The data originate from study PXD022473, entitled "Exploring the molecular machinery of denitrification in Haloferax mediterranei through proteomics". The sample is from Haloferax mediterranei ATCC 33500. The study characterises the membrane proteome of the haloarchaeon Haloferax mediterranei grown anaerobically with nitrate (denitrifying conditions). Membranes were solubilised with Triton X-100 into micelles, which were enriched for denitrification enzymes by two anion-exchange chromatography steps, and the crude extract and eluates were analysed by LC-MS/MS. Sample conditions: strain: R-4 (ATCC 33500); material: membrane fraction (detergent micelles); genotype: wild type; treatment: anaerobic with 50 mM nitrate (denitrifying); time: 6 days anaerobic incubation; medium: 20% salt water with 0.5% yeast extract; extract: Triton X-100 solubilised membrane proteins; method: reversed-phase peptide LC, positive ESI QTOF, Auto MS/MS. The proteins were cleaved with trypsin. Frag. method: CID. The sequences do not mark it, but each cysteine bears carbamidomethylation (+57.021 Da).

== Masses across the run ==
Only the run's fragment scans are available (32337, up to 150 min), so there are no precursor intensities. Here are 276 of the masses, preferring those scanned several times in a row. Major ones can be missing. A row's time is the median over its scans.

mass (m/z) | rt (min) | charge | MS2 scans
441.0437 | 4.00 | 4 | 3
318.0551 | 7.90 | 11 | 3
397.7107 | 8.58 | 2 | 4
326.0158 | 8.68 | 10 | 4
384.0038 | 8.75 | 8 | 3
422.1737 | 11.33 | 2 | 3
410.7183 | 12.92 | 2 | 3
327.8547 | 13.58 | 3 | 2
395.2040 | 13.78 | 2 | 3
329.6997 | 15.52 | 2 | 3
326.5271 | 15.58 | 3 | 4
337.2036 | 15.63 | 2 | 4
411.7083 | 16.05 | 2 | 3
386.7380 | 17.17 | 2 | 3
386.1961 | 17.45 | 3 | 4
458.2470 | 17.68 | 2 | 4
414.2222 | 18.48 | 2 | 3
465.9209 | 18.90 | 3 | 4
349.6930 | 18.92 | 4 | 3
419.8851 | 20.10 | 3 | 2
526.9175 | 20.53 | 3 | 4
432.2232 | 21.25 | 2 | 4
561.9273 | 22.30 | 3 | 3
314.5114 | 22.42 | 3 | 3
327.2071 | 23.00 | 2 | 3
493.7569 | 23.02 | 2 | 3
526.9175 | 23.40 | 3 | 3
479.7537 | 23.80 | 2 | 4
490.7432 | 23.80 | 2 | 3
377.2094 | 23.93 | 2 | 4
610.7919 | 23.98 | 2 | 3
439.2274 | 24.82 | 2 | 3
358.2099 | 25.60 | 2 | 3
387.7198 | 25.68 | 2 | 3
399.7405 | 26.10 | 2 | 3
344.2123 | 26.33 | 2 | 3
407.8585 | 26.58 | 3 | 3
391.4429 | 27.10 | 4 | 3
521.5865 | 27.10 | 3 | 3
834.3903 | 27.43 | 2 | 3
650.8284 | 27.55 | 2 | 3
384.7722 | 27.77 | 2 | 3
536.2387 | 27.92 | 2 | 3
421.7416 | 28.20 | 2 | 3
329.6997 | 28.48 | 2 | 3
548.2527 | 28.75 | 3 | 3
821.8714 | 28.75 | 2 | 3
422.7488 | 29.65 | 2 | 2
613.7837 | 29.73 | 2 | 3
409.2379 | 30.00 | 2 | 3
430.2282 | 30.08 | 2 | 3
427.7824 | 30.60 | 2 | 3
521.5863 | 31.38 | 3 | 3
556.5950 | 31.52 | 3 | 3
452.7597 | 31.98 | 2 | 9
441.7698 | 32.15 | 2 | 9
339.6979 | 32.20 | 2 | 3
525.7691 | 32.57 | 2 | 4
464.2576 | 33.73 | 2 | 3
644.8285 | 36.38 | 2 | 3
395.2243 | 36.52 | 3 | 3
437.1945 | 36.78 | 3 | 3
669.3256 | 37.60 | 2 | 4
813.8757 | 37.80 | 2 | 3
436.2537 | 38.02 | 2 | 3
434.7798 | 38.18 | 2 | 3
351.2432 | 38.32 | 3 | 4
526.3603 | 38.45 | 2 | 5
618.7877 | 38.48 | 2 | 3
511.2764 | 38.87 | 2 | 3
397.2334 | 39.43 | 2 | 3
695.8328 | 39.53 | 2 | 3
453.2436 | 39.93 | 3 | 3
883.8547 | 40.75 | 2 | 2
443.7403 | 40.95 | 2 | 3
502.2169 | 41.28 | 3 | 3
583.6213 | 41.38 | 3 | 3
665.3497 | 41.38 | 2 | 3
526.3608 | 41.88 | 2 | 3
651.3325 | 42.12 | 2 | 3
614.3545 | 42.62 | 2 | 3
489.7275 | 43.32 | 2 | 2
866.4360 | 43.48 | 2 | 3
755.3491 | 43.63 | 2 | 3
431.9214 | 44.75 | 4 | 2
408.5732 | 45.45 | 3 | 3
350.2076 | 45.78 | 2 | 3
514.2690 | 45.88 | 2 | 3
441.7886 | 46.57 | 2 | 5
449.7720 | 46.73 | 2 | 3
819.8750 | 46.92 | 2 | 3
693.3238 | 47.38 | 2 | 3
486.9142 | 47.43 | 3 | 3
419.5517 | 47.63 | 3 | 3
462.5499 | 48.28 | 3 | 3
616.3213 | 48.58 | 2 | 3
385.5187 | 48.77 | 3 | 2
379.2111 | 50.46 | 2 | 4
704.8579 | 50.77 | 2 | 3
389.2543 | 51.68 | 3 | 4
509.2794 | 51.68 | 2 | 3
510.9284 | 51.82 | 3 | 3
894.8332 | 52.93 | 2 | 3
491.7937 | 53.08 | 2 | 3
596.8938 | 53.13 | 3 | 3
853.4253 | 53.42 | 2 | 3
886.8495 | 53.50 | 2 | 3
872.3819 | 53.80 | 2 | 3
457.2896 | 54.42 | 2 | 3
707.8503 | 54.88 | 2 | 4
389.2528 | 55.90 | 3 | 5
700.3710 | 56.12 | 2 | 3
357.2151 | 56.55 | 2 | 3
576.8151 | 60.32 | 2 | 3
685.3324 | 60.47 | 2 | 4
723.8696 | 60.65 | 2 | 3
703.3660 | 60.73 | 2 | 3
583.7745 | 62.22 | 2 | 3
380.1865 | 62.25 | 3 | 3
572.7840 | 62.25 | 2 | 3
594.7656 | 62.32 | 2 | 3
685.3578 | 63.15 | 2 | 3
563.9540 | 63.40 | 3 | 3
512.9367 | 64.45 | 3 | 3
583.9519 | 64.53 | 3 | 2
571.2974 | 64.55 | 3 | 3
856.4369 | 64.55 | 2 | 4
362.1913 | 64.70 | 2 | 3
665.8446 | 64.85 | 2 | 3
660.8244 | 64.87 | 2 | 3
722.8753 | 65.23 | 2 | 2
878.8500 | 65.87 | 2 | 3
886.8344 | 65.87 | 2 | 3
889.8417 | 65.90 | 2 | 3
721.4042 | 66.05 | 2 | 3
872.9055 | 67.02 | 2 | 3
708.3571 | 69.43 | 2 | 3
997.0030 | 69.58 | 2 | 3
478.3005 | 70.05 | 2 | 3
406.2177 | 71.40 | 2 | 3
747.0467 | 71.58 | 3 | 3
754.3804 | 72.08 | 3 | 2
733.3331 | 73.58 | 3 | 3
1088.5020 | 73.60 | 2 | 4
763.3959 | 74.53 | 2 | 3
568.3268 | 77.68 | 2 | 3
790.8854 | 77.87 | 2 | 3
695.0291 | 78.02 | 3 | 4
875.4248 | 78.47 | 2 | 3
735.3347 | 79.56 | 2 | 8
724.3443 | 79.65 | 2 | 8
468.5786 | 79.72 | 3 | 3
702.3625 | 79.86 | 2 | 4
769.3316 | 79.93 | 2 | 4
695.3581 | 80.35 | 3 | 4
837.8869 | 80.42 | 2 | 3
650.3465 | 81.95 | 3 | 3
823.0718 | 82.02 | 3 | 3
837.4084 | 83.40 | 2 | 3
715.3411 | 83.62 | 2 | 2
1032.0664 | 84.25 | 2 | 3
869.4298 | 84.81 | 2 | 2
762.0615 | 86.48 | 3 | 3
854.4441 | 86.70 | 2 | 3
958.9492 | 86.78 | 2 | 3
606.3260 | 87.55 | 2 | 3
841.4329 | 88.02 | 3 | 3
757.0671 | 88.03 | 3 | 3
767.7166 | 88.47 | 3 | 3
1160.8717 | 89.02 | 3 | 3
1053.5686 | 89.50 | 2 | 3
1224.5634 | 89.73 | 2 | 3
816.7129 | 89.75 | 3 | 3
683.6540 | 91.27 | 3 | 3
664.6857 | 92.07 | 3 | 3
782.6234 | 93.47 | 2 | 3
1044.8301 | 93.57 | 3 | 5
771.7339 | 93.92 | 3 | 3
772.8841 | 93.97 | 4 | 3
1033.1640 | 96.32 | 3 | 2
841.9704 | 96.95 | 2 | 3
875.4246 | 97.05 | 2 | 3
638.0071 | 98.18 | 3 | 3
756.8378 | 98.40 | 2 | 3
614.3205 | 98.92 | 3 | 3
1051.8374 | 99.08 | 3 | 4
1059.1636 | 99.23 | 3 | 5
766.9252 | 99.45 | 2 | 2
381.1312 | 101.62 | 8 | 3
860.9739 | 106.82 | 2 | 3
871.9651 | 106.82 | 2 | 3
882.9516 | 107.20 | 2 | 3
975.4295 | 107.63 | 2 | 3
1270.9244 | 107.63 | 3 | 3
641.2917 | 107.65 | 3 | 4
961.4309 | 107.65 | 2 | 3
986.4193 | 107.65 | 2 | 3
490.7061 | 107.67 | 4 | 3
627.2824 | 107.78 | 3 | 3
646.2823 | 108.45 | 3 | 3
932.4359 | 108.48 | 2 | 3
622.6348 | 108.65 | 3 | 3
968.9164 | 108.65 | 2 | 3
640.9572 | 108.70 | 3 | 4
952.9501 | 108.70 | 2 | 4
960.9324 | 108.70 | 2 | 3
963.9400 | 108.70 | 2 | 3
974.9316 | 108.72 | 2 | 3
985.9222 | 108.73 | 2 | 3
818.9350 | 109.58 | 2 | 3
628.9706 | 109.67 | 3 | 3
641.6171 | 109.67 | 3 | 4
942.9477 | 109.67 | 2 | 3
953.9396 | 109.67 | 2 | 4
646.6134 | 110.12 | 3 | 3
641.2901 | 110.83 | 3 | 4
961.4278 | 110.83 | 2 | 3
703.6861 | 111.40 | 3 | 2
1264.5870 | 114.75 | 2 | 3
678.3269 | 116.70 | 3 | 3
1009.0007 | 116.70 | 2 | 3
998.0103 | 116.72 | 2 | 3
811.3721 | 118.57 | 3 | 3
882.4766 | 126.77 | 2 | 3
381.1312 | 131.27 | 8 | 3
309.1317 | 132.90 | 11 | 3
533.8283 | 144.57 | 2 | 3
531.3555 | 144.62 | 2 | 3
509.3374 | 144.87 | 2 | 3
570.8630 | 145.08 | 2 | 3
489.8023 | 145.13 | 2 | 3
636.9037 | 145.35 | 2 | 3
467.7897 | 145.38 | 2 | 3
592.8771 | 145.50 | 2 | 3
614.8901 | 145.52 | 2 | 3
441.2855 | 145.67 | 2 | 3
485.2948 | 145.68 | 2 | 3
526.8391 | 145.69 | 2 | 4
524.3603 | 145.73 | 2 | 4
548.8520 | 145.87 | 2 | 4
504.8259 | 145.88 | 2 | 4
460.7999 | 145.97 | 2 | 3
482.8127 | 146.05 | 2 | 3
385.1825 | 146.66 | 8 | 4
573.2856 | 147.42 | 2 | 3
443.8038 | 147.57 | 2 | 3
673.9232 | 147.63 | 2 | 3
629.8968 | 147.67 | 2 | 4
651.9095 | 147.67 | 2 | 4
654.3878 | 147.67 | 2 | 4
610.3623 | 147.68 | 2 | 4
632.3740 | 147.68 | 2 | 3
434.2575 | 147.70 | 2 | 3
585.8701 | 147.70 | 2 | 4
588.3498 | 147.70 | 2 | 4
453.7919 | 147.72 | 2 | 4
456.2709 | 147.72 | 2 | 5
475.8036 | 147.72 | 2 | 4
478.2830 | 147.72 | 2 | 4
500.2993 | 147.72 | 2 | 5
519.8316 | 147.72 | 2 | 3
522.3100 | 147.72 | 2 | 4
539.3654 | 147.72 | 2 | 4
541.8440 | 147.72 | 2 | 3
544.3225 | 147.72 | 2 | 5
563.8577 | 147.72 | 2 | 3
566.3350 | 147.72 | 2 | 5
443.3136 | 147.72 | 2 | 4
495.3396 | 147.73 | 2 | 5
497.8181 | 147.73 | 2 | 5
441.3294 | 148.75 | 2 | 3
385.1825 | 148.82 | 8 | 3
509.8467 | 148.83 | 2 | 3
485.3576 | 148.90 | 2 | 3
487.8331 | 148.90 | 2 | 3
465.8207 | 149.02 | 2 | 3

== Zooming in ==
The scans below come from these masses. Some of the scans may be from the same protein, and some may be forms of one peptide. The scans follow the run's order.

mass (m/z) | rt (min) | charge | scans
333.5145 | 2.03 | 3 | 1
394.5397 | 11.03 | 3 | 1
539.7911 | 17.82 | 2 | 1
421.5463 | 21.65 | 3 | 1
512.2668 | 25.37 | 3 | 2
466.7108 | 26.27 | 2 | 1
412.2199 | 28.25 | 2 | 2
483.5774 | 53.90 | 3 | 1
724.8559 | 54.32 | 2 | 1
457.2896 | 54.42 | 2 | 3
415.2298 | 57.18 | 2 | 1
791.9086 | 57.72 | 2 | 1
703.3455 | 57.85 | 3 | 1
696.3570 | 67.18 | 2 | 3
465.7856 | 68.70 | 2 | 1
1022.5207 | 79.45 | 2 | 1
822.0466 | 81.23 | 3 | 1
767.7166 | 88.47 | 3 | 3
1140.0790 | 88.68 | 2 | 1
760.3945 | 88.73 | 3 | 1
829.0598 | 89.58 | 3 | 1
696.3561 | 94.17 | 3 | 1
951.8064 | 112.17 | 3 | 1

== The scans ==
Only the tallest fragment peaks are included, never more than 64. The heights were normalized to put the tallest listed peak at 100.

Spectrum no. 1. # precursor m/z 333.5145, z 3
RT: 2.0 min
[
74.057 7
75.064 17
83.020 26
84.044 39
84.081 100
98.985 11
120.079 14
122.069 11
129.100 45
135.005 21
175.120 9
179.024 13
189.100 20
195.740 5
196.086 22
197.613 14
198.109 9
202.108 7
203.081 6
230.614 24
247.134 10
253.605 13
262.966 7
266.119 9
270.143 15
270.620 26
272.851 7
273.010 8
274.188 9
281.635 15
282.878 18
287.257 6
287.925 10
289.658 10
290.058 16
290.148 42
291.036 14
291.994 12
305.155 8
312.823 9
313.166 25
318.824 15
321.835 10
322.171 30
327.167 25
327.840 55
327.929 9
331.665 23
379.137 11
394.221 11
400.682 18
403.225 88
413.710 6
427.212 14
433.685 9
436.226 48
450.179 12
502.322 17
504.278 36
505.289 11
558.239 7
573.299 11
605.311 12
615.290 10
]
Annotated peaks: [(175.120, "y1"), (290.148, "y2"), (403.225, "y3"), (504.278, "y4"), (394.221, "b4"), (197.613, "b4++"), (427.212, "y8-NH3++"), (120.079, "b3-H2O++"), (189.100, "b4-NH3++"), (289.658, "b6-H2O++"), (327.840, "precursor-NH3+++"), (84.081, "immonium K-NH3")]
First choice: KAGHTTIDR [strong, 90%]
From: Small ribosomal subunit protein uS3 (rps3P, I3R7Q3)

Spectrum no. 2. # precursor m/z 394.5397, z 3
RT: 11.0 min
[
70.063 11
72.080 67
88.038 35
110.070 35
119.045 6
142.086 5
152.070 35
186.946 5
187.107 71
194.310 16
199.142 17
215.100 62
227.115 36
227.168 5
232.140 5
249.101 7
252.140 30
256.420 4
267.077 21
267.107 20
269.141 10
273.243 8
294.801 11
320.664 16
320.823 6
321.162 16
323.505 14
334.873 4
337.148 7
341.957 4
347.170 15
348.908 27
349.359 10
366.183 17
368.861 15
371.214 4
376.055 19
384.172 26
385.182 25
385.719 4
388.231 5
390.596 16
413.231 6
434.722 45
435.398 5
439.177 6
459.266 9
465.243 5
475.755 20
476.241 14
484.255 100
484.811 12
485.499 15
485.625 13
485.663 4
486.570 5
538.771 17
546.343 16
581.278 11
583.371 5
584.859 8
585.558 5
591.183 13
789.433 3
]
Annotated peaks: [(388.231, "y3"), (252.140, "y4++"), (320.664, "y5++"), (385.182, "y6++"), (434.722, "y7++"), (484.255, "y8++"), (215.100, "b2"), (413.231, "b4"), (371.214, "y3-NH3"), (88.038, "a1"), (187.107, "a2"), (199.142, "int. VV"), (267.107, "int. EH"), (465.243, "int. VVEH"), (72.080, "immonium V"), (110.070, "immonium H")]
First choice: DVVVEHN[Deamidated]GRR [strong, 95%]
From: DUF3892 domain-containing protein (E6P09_12740, A0A4P8PDS2)

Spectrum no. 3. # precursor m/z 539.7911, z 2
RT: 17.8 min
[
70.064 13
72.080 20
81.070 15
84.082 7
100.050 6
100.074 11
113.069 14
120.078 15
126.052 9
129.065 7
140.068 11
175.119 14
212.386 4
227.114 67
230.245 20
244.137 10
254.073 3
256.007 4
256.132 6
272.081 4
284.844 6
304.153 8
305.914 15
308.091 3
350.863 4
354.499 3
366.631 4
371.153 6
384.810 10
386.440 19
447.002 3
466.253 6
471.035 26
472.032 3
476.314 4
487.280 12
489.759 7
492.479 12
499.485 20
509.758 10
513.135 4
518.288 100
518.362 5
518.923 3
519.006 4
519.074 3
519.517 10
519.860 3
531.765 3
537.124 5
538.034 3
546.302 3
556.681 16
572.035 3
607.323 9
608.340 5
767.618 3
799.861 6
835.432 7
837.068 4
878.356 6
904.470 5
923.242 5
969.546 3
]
Annotated peaks: no assignments
First choice: no confident match

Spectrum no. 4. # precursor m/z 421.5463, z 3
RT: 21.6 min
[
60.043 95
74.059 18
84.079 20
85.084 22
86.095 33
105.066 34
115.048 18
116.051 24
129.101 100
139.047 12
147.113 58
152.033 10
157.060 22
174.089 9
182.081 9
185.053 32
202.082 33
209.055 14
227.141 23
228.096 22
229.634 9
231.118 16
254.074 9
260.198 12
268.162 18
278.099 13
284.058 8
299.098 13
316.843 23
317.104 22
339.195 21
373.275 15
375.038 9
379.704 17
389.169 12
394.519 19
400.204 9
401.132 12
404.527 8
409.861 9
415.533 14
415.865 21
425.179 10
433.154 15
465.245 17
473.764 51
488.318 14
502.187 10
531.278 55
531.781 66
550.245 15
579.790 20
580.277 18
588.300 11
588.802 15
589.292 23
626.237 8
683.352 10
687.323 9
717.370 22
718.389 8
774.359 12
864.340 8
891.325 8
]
Annotated peaks: [(147.113, "y1"), (74.059, "y1++"), (260.198, "y2"), (373.275, "y3"), (717.370, "y6"), (473.764, "y8++"), (531.278, "y9++"), (588.300, "y10++"), (202.082, "b2"), (317.104, "b3"), (129.101, "y1-H2O"), (465.245, "y8-NH3++"), (579.790, "y10-NH3++"), (185.053, "b2-NH3"), (299.098, "b3-H2O"), (401.132, "b4-NH3"), (550.245, "b10-NH3++"), (60.043, "a1"), (174.089, "a2"), (415.865, "precursor-NH3+++"), (84.079, "immonium K-NH3"), (86.095, "immonium L/I"), (531.781, "y9++ M+1"), (588.802, "y10++ M+1")]
First choice: SNDTKDDNLLK [very strong, 99%]
From: DUF3892 domain-containing protein (E6P09_12740, A0A4P8PDS2)

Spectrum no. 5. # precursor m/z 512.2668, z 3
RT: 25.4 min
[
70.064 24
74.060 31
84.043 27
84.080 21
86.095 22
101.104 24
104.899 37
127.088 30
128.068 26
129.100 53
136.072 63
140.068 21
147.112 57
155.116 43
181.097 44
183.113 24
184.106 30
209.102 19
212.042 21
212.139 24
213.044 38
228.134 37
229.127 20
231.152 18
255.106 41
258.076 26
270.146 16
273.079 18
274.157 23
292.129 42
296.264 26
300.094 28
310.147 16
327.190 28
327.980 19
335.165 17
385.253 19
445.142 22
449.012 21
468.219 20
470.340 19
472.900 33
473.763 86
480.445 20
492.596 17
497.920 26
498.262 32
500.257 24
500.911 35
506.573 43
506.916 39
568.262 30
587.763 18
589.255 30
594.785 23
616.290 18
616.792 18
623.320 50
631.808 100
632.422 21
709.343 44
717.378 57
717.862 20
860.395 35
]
Annotated peaks: no assignments
First choice: not identified

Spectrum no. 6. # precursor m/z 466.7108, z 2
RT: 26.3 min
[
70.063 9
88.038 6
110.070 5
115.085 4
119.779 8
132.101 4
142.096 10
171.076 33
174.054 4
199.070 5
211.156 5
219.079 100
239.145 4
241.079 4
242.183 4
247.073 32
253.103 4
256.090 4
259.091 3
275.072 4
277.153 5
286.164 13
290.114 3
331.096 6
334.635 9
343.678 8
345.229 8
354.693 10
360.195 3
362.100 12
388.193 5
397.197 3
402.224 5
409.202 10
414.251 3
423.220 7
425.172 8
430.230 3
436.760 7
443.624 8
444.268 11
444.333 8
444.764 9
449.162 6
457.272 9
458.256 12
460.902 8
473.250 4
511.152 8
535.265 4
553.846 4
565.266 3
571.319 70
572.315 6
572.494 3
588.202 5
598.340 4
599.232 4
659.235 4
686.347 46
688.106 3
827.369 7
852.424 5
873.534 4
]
Annotated peaks: [(345.229, "y3"), (571.319, "y5"), (286.164, "y5++"), (686.347, "y6"), (343.678, "y6++"), (409.202, "y7++"), (247.073, "b2"), (362.100, "b3"), (588.202, "b5"), (659.235, "b6"), (277.153, "y5-H2O++"), (88.038, "a1"), (219.079, "a2"), (70.063, "immonium P")]
First choice: DMDPEAVR [very strong, 98%]
From: Signal peptide peptidase SppA (sppA, I3R2W6)

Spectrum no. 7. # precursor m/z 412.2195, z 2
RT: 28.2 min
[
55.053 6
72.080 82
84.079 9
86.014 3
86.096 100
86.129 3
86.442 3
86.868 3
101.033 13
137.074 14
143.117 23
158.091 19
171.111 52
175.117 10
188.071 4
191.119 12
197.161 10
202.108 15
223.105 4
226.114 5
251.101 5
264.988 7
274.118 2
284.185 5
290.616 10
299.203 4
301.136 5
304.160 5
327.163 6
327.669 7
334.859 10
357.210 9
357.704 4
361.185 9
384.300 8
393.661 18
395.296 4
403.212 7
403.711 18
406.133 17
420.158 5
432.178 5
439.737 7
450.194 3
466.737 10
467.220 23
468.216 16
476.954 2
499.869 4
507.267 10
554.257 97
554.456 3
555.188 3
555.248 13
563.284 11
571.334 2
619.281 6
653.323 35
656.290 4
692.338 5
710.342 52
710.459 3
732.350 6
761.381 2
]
Annotated peaks: [(175.117, "y1"), (304.160, "y2"), (467.220, "y3"), (554.257, "y4"), (653.323, "y5"), (327.163, "y5++"), (710.342, "y6"), (171.111, "b2"), (357.210, "b4"), (158.091, "y1-NH3"), (450.194, "y3-NH3"), (692.338, "y6-H2O"), (143.117, "a2"), (403.212, "precursor-H2O++"), (223.105, "int. SY-CO"), (251.101, "int. SY"), (72.080, "immonium V"), (86.096, "immonium L/I")]
First choice: LGVSYER [very strong, 99%]
From: Signal peptide peptidase SppA (sppA, I3R2W6)

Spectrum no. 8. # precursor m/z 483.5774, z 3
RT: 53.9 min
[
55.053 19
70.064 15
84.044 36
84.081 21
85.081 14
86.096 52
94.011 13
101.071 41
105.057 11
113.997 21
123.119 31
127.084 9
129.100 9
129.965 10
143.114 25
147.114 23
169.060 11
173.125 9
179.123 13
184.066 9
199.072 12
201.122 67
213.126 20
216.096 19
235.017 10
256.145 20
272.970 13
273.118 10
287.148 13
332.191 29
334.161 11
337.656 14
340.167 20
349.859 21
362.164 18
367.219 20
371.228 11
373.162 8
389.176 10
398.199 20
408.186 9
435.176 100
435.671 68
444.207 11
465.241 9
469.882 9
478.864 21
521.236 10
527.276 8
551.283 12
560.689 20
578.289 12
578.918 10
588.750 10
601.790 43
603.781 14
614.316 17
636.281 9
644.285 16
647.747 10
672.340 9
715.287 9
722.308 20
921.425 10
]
Annotated peaks: [(147.114, "y1"), (332.191, "y3"), (722.308, "y7"), (444.207, "b4"), (614.316, "b6"), (129.100, "y1-H2O"), (601.790, "y12-H2O++"), (201.122, "a2"), (371.228, "int. SIGL"), (84.044, "immonium Q-NH3"), (84.081, "immonium K-NH3"), (86.096, "immonium L/I"), (101.071, "immonium Q")]
First choice: DIQSIGLSDGMGQK [strong, 90%]
From: DUF3892 domain-containing protein (E6P09_12740, A0A4P8PDS2)

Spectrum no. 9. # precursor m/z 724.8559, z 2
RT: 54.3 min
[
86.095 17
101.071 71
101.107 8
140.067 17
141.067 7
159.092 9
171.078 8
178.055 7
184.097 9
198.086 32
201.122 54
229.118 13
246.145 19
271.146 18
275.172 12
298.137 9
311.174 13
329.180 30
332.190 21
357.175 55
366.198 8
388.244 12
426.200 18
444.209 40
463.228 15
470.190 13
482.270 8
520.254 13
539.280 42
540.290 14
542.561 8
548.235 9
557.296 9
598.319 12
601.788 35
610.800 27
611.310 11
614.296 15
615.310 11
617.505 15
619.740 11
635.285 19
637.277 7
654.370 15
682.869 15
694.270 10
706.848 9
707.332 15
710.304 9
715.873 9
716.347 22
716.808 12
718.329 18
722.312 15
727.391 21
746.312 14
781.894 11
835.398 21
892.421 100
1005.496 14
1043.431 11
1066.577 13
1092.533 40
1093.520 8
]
Same neutral mass as scan 8, at another charge and at about the same time. Shared peaks include scan 8's b4, y3 and y7.
Annotated peaks: [(275.172, "y2"), (332.190, "y3"), (463.228, "y4"), (520.254, "y5"), (635.285, "y6"), (722.312, "y7"), (835.398, "y8"), (892.421, "y9"), (1005.496, "y10"), (1092.533, "y11"), (610.800, "y12++"), (229.118, "b2"), (357.175, "b3"), (444.209, "b4"), (557.296, "b5"), (727.391, "b7"), (601.788, "y12-H2O++"), (426.200, "b4-H2O"), (539.280, "b5-H2O"), (201.122, "a2"), (329.180, "a3"), (716.347, "precursor-NH3++"), (86.095, "immonium L/I"), (101.071, "immonium Q"), (101.107, "immonium K")]
First choice: DIQSIGLSDGMGQK [very strong, 99%]
From: DUF3892 domain-containing protein (E6P09_12740, A0A4P8PDS2)

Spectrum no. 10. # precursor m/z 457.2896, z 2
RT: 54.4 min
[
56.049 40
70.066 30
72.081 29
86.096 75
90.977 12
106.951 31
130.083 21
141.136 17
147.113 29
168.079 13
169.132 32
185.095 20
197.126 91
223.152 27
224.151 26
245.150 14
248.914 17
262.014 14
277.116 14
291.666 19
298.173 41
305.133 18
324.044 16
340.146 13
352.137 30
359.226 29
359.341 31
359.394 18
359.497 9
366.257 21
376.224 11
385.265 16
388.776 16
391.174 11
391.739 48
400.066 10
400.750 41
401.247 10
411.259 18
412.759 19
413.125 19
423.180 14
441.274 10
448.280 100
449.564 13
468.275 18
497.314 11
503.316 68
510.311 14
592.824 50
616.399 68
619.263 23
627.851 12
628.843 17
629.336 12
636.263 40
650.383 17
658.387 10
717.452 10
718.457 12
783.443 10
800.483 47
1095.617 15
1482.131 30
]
Annotated peaks: no assignments
First choice: none found

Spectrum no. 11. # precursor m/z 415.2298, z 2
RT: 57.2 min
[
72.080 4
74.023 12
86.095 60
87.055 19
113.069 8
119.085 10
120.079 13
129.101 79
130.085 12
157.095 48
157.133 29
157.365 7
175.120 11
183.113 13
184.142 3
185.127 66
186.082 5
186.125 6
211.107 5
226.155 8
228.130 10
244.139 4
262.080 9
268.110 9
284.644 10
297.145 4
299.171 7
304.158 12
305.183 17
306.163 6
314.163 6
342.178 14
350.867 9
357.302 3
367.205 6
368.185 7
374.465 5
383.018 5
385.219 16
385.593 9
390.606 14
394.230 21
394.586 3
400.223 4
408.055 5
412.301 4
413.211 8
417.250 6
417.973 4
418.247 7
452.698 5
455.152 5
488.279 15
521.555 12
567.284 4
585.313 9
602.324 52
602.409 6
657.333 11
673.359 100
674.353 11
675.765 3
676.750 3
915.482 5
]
Annotated peaks: [(175.120, "y1"), (304.158, "y2"), (417.250, "y3"), (488.279, "y4"), (602.324, "y5"), (673.359, "y6"), (157.095, "b1"), (228.130, "b2"), (342.178, "b3"), (413.211, "b4"), (400.223, "y3-NH3"), (129.101, "a1"), (385.219, "a4"), (157.133, "int. AL-CO"), (185.127, "int. AL"), (299.171, "int. NAL"), (86.095, "immonium L/I"), (87.055, "immonium N")]
First choice: [Carbamyl]-LANALER [strong, 90%]
From: Small ribosomal subunit protein uS3 (rps3P, I3R7Q3)

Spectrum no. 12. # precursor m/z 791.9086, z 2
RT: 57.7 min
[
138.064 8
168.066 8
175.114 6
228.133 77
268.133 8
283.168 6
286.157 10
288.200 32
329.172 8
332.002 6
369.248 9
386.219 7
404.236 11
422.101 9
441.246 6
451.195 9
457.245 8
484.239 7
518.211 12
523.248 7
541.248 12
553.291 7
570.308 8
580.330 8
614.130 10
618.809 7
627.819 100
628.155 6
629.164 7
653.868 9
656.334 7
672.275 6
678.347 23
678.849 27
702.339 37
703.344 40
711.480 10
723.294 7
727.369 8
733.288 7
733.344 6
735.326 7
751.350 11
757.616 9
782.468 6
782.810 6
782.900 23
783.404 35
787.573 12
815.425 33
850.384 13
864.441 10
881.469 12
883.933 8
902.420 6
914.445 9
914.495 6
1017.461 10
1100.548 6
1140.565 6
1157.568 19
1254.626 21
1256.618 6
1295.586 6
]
Annotated peaks: [(288.200, "y2"), (702.339, "y6"), (815.425, "y7"), (914.495, "y8"), (1100.548, "y10"), (1157.568, "y11"), (1254.626, "y12"), (627.819, "y12++"), (678.347, "y13++"), (228.133, "b2"), (881.469, "b9"), (1295.586, "b13"), (1140.565, "y11-NH3"), (618.809, "y12-H2O++"), (523.248, "b6-NH3"), (751.350, "b8-NH3"), (864.441, "b9-NH3"), (782.900, "precursor-H2O++"), (783.404, "precursor-NH3++"), (553.291, "int. PGGEVL"), (678.849, "y13++ M+1")]
First choice: LNTPGGEVLPSDDIR [very strong, 99%]
From: Signal peptide peptidase SppA (sppA, I3R2W6)

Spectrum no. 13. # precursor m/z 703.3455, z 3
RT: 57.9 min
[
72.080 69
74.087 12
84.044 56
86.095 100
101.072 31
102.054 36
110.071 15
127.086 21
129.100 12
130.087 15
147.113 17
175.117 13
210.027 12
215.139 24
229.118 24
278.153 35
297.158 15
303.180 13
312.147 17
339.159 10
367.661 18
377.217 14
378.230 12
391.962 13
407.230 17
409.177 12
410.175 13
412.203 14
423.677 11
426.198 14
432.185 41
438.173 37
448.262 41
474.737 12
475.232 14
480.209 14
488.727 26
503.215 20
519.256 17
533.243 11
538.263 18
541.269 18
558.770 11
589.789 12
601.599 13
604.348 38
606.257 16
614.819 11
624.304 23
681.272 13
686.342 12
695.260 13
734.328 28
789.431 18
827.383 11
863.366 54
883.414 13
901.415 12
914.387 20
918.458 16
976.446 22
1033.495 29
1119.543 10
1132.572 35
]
Annotated peaks: [(147.113, "y1"), (278.153, "y2"), (377.217, "y3"), (448.262, "y4"), (604.348, "y6"), (789.431, "y8"), (918.458, "y9"), (1033.495, "y10"), (1132.572, "y11"), (438.173, "b4"), (606.257, "b6"), (734.328, "b7"), (367.661, "b7++"), (863.366, "b8"), (432.185, "b8++"), (976.446, "b9"), (488.727, "b9++"), (538.263, "b10++"), (129.100, "y1-H2O"), (130.087, "y1-NH3"), (614.819, "y12-NH3++"), (423.677, "b8-NH3++"), (480.209, "b9-NH3++"), (410.175, "a4"), (426.198, "int. EPAQ"), (72.080, "immonium V"), (84.044, "immonium E-H2O"), (86.095, "immonium L/I"), (101.072, "immonium Q"), (102.054, "immonium E"), (110.071, "immonium H")]
First choice: HNGEPAQEIVDEGQGVAVMK [strong, 90%]
From: Small ribosomal subunit protein uS3 (rps3P, I3R7Q3)

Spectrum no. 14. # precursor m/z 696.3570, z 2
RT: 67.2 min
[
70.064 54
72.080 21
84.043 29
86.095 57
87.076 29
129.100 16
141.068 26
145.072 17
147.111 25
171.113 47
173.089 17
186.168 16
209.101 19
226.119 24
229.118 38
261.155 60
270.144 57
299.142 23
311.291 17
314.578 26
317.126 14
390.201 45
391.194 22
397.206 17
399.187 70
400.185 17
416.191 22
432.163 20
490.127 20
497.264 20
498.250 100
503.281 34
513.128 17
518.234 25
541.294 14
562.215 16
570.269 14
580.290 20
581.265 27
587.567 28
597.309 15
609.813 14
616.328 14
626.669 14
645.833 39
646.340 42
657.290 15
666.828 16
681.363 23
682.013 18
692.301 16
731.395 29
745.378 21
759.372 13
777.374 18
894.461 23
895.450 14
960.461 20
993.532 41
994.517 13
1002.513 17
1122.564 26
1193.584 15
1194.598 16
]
Annotated peaks: [(147.111, "y1"), (261.155, "y2"), (390.201, "y3"), (503.281, "y4"), (731.395, "y6"), (894.461, "y7"), (993.532, "y8"), (497.264, "y8++"), (1122.564, "y9"), (1193.584, "y10"), (597.309, "y10++"), (645.833, "y11++"), (270.144, "b3"), (399.187, "b4"), (498.250, "b5"), (1002.513, "b9"), (171.113, "a2"), (229.118, "int. EV"), (397.206, "int. PAEV"), (70.064, "immonium P"), (72.080, "immonium V"), (84.043, "immonium E-H2O"), (86.095, "immonium L/I"), (646.340, "y11++ M+1"), (1194.598, "y10 M+1")]
First choice: TPAEVYDLIENK [very strong, 99%]
From: DUF3892 domain-containing protein (E6P09_12740, A0A4P8PDS2)

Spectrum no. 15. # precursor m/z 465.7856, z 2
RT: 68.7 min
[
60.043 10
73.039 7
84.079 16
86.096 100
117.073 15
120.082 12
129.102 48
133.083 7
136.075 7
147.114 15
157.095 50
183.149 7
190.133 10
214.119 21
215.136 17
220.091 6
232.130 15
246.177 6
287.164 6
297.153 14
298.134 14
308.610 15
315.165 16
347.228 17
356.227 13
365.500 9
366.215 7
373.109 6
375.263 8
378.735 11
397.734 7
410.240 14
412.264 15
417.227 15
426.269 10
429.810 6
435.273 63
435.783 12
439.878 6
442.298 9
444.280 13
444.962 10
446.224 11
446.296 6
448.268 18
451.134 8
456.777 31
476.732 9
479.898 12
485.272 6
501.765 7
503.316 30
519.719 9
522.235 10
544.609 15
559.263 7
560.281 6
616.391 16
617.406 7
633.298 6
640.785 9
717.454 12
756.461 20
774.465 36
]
Annotated peaks: [(147.114, "y1"), (246.177, "y2"), (347.228, "y3"), (446.296, "y4"), (503.316, "y5"), (616.391, "y6"), (717.454, "y7"), (774.465, "y8"), (157.095, "b1"), (214.119, "b2"), (315.165, "b3"), (485.272, "b5"), (215.136, "y4-NH3++"), (756.461, "y8-H2O"), (378.735, "y8-H2O++"), (297.153, "b3-H2O"), (410.240, "b4-H2O"), (129.102, "a1"), (456.777, "precursor-H2O++"), (86.096, "immonium L/I")]
First choice: [Carbamyl]-LGTIGVTVK [strong, 90%]
From: Small ribosomal subunit protein uS3 (rps3P, I3R7Q3)

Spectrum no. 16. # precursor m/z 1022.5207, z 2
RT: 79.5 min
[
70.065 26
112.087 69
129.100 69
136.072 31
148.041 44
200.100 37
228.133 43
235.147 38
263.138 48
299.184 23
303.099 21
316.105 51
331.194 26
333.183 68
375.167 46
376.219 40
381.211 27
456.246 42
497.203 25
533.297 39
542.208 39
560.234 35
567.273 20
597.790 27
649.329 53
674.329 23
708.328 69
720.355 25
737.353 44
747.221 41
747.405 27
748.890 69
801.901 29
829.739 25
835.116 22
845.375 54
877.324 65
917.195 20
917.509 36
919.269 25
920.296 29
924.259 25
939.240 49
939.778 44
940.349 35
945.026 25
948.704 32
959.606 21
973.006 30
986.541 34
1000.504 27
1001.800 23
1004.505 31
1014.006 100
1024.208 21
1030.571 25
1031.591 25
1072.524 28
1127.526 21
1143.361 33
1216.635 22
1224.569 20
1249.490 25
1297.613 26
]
Annotated peaks: [(333.183, "y3"), (533.297, "y5"), (747.405, "y7"), (917.509, "y9"), (1030.571, "y10"), (748.890, "y14++"), (973.006, "y18++"), (263.138, "b2"), (376.219, "b3"), (1127.526, "b10"), (649.329, "b12++"), (235.147, "a2"), (1014.006, "precursor-NH3++"), (112.087, "immonium R-NH3")]
First choice: VYLGDEAHELGLVDSLGTR [very strong, 99%]
From: Signal peptide peptidase SppA (sppA, I3R2W6)

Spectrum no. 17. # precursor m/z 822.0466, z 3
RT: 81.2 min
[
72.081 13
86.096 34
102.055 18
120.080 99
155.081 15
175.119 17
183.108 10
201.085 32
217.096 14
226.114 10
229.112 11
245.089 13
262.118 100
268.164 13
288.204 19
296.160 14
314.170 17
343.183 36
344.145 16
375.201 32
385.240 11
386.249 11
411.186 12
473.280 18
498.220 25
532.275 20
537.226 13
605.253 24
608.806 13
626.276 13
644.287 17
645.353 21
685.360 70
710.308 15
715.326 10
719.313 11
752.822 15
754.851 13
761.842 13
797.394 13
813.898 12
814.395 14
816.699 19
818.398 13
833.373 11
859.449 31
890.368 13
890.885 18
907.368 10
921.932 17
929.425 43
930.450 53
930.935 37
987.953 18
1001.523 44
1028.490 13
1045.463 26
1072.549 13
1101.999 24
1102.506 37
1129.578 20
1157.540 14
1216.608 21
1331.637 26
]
Annotated peaks: [(175.119, "y1"), (473.280, "y4"), (685.360, "y6"), (343.183, "y6++"), (814.395, "y7"), (929.425, "y8"), (1028.490, "y9"), (1157.540, "y10"), (930.450, "y16++"), (987.953, "y17++"), (1045.463, "y18++"), (1101.999, "y19++"), (262.118, "b2"), (375.201, "b3"), (605.253, "b5"), (752.822, "y13-NH3++"), (921.932, "y16-NH3++"), (245.089, "b2-NH3"), (344.145, "int. LDD"), (72.081, "immonium V"), (86.096, "immonium L/I"), (102.055, "immonium E"), (120.080, "immonium F"), (1102.506, "y19++ M+1")]
First choice: FNLDDPQIDVQEVDEPDLNAR and a sodium ion in place of a proton (+21.982 Da), position not fixed by the fragments [strong, 90%]
From: Small ribosomal subunit protein uS3 (rps3P, I3R7Q3)

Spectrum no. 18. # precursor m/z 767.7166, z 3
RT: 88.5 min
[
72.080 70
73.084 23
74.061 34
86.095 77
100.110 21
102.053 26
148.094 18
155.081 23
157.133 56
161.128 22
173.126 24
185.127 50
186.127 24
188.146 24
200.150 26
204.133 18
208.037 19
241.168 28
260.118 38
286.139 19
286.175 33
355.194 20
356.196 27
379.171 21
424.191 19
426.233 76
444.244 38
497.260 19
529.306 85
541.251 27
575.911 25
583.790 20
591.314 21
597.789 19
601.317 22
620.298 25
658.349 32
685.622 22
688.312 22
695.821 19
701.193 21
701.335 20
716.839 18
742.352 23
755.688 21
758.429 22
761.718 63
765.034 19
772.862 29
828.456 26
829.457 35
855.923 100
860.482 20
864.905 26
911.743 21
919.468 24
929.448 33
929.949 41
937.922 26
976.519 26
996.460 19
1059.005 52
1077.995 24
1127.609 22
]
Annotated peaks: [(529.306, "y5"), (658.349, "y6"), (828.456, "y8"), (1127.609, "y11"), (855.923, "y16++"), (929.448, "y17++"), (1059.005, "y20++"), (185.127, "b2"), (286.175, "b3"), (444.244, "b5"), (591.314, "b6"), (355.194, "b4-H2O"), (426.233, "b5-H2O"), (157.133, "a2"), (761.718, "precursor-H2O+++"), (155.081, "int. GP"), (286.139, "int. VEG"), (72.080, "immonium V"), (74.061, "immonium T"), (86.095, "immonium L/I"), (102.053, "immonium E"), (929.949, "y17++ M+1")]
First choice: LATSAFPSYDVAEVAVEGPISR and a sodium ion in place of a proton (+21.982 Da), position not fixed by the fragments [weak, 40%]
From: Signal peptide peptidase SppA (sppA, I3R2W6), if the peptide is right

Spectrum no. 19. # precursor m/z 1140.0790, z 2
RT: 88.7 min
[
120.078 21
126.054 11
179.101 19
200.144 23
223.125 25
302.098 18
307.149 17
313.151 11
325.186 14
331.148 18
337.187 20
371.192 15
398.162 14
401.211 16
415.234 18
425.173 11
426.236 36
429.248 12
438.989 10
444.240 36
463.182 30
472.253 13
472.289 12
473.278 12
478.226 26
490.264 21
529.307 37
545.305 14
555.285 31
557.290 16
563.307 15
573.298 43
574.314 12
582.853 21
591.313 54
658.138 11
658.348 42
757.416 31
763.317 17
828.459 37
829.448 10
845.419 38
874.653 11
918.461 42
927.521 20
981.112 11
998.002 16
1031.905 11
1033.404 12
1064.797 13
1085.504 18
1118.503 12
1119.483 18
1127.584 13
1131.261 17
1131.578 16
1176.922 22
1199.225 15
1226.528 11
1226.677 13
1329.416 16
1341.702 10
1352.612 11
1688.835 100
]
Annotated peaks: [(472.289, "y4"), (529.307, "y5"), (658.348, "y6"), (757.416, "y7"), (828.459, "y8"), (927.521, "y9"), (1127.584, "y11"), (1226.677, "y12"), (1341.702, "y13"), (1688.835, "y16"), (918.461, "y17++"), (444.240, "b5"), (591.313, "b6"), (1352.612, "b13"), (426.236, "b5-H2O"), (573.298, "b6-H2O"), (1131.578, "precursor-NH3++"), (371.192, "int. AEVA"), (463.182, "int. PSYD"), (120.078, "immonium F")]
First choice: LATSAFPSYDVAEVAVEGPISR [very strong, 99%]
From: Signal peptide peptidase SppA (sppA, I3R2W6)

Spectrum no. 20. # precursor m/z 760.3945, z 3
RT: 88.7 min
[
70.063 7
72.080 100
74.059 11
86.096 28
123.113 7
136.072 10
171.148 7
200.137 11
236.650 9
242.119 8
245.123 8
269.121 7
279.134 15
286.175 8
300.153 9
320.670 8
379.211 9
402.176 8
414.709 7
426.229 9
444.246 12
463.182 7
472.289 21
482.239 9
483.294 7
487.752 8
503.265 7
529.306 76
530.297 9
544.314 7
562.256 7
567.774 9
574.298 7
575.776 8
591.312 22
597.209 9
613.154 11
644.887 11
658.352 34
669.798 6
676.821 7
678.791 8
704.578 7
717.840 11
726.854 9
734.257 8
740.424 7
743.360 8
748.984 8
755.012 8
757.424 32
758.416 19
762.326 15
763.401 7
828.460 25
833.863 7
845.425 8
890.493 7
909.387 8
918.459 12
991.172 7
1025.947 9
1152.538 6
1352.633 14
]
Same neutral mass as scan 19, in a different charge state and at about the same time. The peaks in common include scan 19's b6, b13, y4, y5, y6, y7, y8 and y17++.
Annotated peaks: [(472.289, "y4"), (236.650, "y4++"), (529.306, "y5"), (658.352, "y6"), (757.424, "y7"), (379.211, "y7++"), (828.460, "y8"), (918.459, "y17++"), (286.175, "b3"), (444.246, "b5"), (591.312, "b6"), (1152.538, "b11"), (1352.633, "b13"), (245.123, "y2-NH3"), (320.670, "y6-H2O++"), (426.229, "b5-H2O"), (300.153, "int. VAE"), (463.182, "int. PSYD"), (70.063, "immonium P"), (72.080, "immonium V"), (74.059, "immonium T"), (86.096, "immonium L/I")]
First choice: LATSAFPSYDVAEVAVEGPISR [strong, 90%]
From: Signal peptide peptidase SppA (sppA, I3R2W6)

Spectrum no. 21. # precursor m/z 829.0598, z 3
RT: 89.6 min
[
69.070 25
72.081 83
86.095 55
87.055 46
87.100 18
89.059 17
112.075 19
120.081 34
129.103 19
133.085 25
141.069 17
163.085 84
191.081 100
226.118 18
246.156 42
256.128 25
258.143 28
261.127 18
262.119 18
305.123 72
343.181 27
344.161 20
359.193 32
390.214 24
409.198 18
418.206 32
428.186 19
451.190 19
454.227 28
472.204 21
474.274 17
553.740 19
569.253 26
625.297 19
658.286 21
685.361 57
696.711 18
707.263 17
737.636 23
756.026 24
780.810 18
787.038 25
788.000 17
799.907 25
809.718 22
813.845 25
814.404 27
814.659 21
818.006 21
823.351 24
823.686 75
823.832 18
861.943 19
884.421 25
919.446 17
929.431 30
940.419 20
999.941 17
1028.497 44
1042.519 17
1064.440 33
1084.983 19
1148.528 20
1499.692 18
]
Compared with scan 17, the neutral mass is about 21.04 Da heavier. The peaks in common include that scan's y6, y6++, y7, y8 and y9.
Annotated peaks: [(246.156, "y2"), (685.361, "y6"), (343.181, "y6++"), (814.404, "y7"), (929.431, "y8"), (1028.497, "y9"), (1499.692, "y13"), (919.446, "y16++"), (191.081, "b1"), (305.123, "b2"), (418.206, "b3"), (163.085, "a1"), (390.214, "a3"), (226.118, "int. PQ"), (454.227, "int. DPQI"), (472.204, "int. DVQE"), (72.081, "immonium V"), (86.095, "immonium L/I"), (87.055, "immonium N"), (120.081, "immonium F")]
First choice: [Carbamyl]-FNLDDPQIDVQEVDEPDLNAR [strong, 90%]
From: Small ribosomal subunit protein uS3 (rps3P, I3R7Q3)

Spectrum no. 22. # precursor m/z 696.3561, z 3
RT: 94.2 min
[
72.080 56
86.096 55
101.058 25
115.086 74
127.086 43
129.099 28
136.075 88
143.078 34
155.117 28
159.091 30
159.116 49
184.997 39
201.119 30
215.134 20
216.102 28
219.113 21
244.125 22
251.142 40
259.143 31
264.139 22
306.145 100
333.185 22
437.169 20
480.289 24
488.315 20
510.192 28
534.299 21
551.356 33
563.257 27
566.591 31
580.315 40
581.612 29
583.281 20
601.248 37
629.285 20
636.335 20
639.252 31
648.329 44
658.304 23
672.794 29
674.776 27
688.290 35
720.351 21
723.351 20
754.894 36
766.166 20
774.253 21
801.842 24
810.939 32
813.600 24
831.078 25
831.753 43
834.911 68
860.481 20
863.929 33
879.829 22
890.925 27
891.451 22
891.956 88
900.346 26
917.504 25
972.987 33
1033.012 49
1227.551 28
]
Annotated peaks: [(333.185, "y3"), (648.329, "y6"), (860.481, "y8"), (917.504, "y9"), (580.315, "y11++"), (834.911, "y16++"), (891.451, "y17++"), (972.987, "y18++"), (306.145, "b2"), (1227.551, "b11"), (720.351, "b13++"), (259.143, "y2-NH3"), (115.086, "a1"), (72.080, "immonium V"), (86.096, "immonium L/I"), (136.075, "immonium Y")]
First choice: [Carbamyl]-VYLGDEAHELGLVDSLGTR [very weak, 35%]
From: Signal peptide peptidase SppA (sppA, I3R2W6), if the peptide is right

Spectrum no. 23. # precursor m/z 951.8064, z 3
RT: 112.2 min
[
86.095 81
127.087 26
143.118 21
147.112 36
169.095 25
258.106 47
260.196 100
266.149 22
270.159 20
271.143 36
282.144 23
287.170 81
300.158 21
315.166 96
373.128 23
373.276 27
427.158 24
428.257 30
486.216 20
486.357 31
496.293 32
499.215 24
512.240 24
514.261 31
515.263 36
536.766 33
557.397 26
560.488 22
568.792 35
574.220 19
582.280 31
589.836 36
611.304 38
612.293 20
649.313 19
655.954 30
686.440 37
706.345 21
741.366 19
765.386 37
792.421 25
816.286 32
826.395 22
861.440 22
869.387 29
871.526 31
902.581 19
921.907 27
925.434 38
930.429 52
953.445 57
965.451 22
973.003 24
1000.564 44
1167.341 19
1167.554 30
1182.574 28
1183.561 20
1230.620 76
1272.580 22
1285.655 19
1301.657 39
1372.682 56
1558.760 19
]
Annotated peaks: [(147.112, "y1"), (260.196, "y2"), (373.276, "y3"), (486.357, "y4"), (557.397, "y5"), (686.440, "y6"), (871.526, "y8"), (1000.564, "y9"), (1230.620, "y11"), (1301.657, "y12"), (1372.682, "y13"), (1558.760, "y15"), (315.166, "b4"), (826.395, "b9"), (1182.574, "b12"), (287.170, "a4"), (258.106, "int. DAA"), (486.216, "int. EQID"), (611.304, "int. PADDIV"), (86.095, "immonium L/I")]
First choice: GSGLPADDIVEQIDAAADDENAEALLLK [very strong, 99%]
From: Signal peptide peptidase SppA (sppA, I3R2W6)

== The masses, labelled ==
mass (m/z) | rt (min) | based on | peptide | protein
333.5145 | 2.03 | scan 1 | KAGHTTIDR | rps3P
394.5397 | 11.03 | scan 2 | DVVVEHN[Deamidated]GRR | DUF3892 domain-containing protein (A0A4P8PDS2)
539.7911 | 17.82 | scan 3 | unknown | -
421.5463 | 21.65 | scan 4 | SNDTKDDNLLK | DUF3892 domain-containing protein (A0A4P8PDS2)
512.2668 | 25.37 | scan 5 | unknown | -
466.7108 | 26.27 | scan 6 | DMDPEAVR | sppA
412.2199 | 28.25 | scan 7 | LGVSYER | sppA
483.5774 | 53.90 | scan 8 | DIQSIGLSDGMGQK | DUF3892 domain-containing protein (A0A4P8PDS2)
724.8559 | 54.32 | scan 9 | DIQSIGLSDGMGQK | DUF3892 domain-containing protein (A0A4P8PDS2)
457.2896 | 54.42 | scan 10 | unknown | -
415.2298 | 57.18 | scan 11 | [Carbamyl]-LANALER | rps3P
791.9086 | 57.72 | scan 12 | LNTPGGEVLPSDDIR | sppA
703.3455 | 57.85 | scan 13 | HNGEPAQEIVDEGQGVAVMK | rps3P
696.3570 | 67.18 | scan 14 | TPAEVYDLIENK | DUF3892 domain-containing protein (A0A4P8PDS2)
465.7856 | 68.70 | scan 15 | [Carbamyl]-LGTIGVTVK | rps3P
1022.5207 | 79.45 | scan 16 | VYLGDEAHELGLVDSLGTR | sppA
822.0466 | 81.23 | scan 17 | FNLDDPQIDVQEVDEPDLNAR plus a sodium ion in place of a proton (+21.982 Da), site not determined | rps3P
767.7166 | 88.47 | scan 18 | LATSAFPSYDVAEVAVEGPISR with a sodium ion in place of a proton (+21.982 Da) (unlocalised) (only a guess) | sppA, if the peptide is right
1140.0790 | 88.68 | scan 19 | LATSAFPSYDVAEVAVEGPISR | sppA
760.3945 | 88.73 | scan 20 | LATSAFPSYDVAEVAVEGPISR | sppA
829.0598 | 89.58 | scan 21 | [Carbamyl]-FNLDDPQIDVQEVDEPDLNAR | rps3P
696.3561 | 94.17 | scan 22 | [Carbamyl]-VYLGDEAHELGLVDSLGTR (only a guess) | sppA, if the peptide is right
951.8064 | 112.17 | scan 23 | GSGLPADDIVEQIDAAADDENAEALLLK | sppA

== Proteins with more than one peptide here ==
- Scans 1, 11, 13, 15, 17 and 21: 5 peptides of Small ribosomal subunit protein uS3 (rps3P, I3R7Q3). These scans cover residues 73-93, 99-105, 111-119 and 153-181 of its 300 residues.
- Scans 2, 4, 8, 9 and 14: 4 peptides of DUF3892 domain-containing protein (E6P09_12740, A0A4P8PDS2). These scans cover residues 19-44, 47-56 and 74-84 of its 88 residues.
- Scans 6, 7, 12, 16, 19, 20 and 23: 6 peptides of Signal peptide peptidase SppA (sppA, I3R2W6). These scans cover residues 59-80, 91-133, 192-198, 242-249 and 255-273 of its 333 residues. Scans 18 and 22 may belong here too.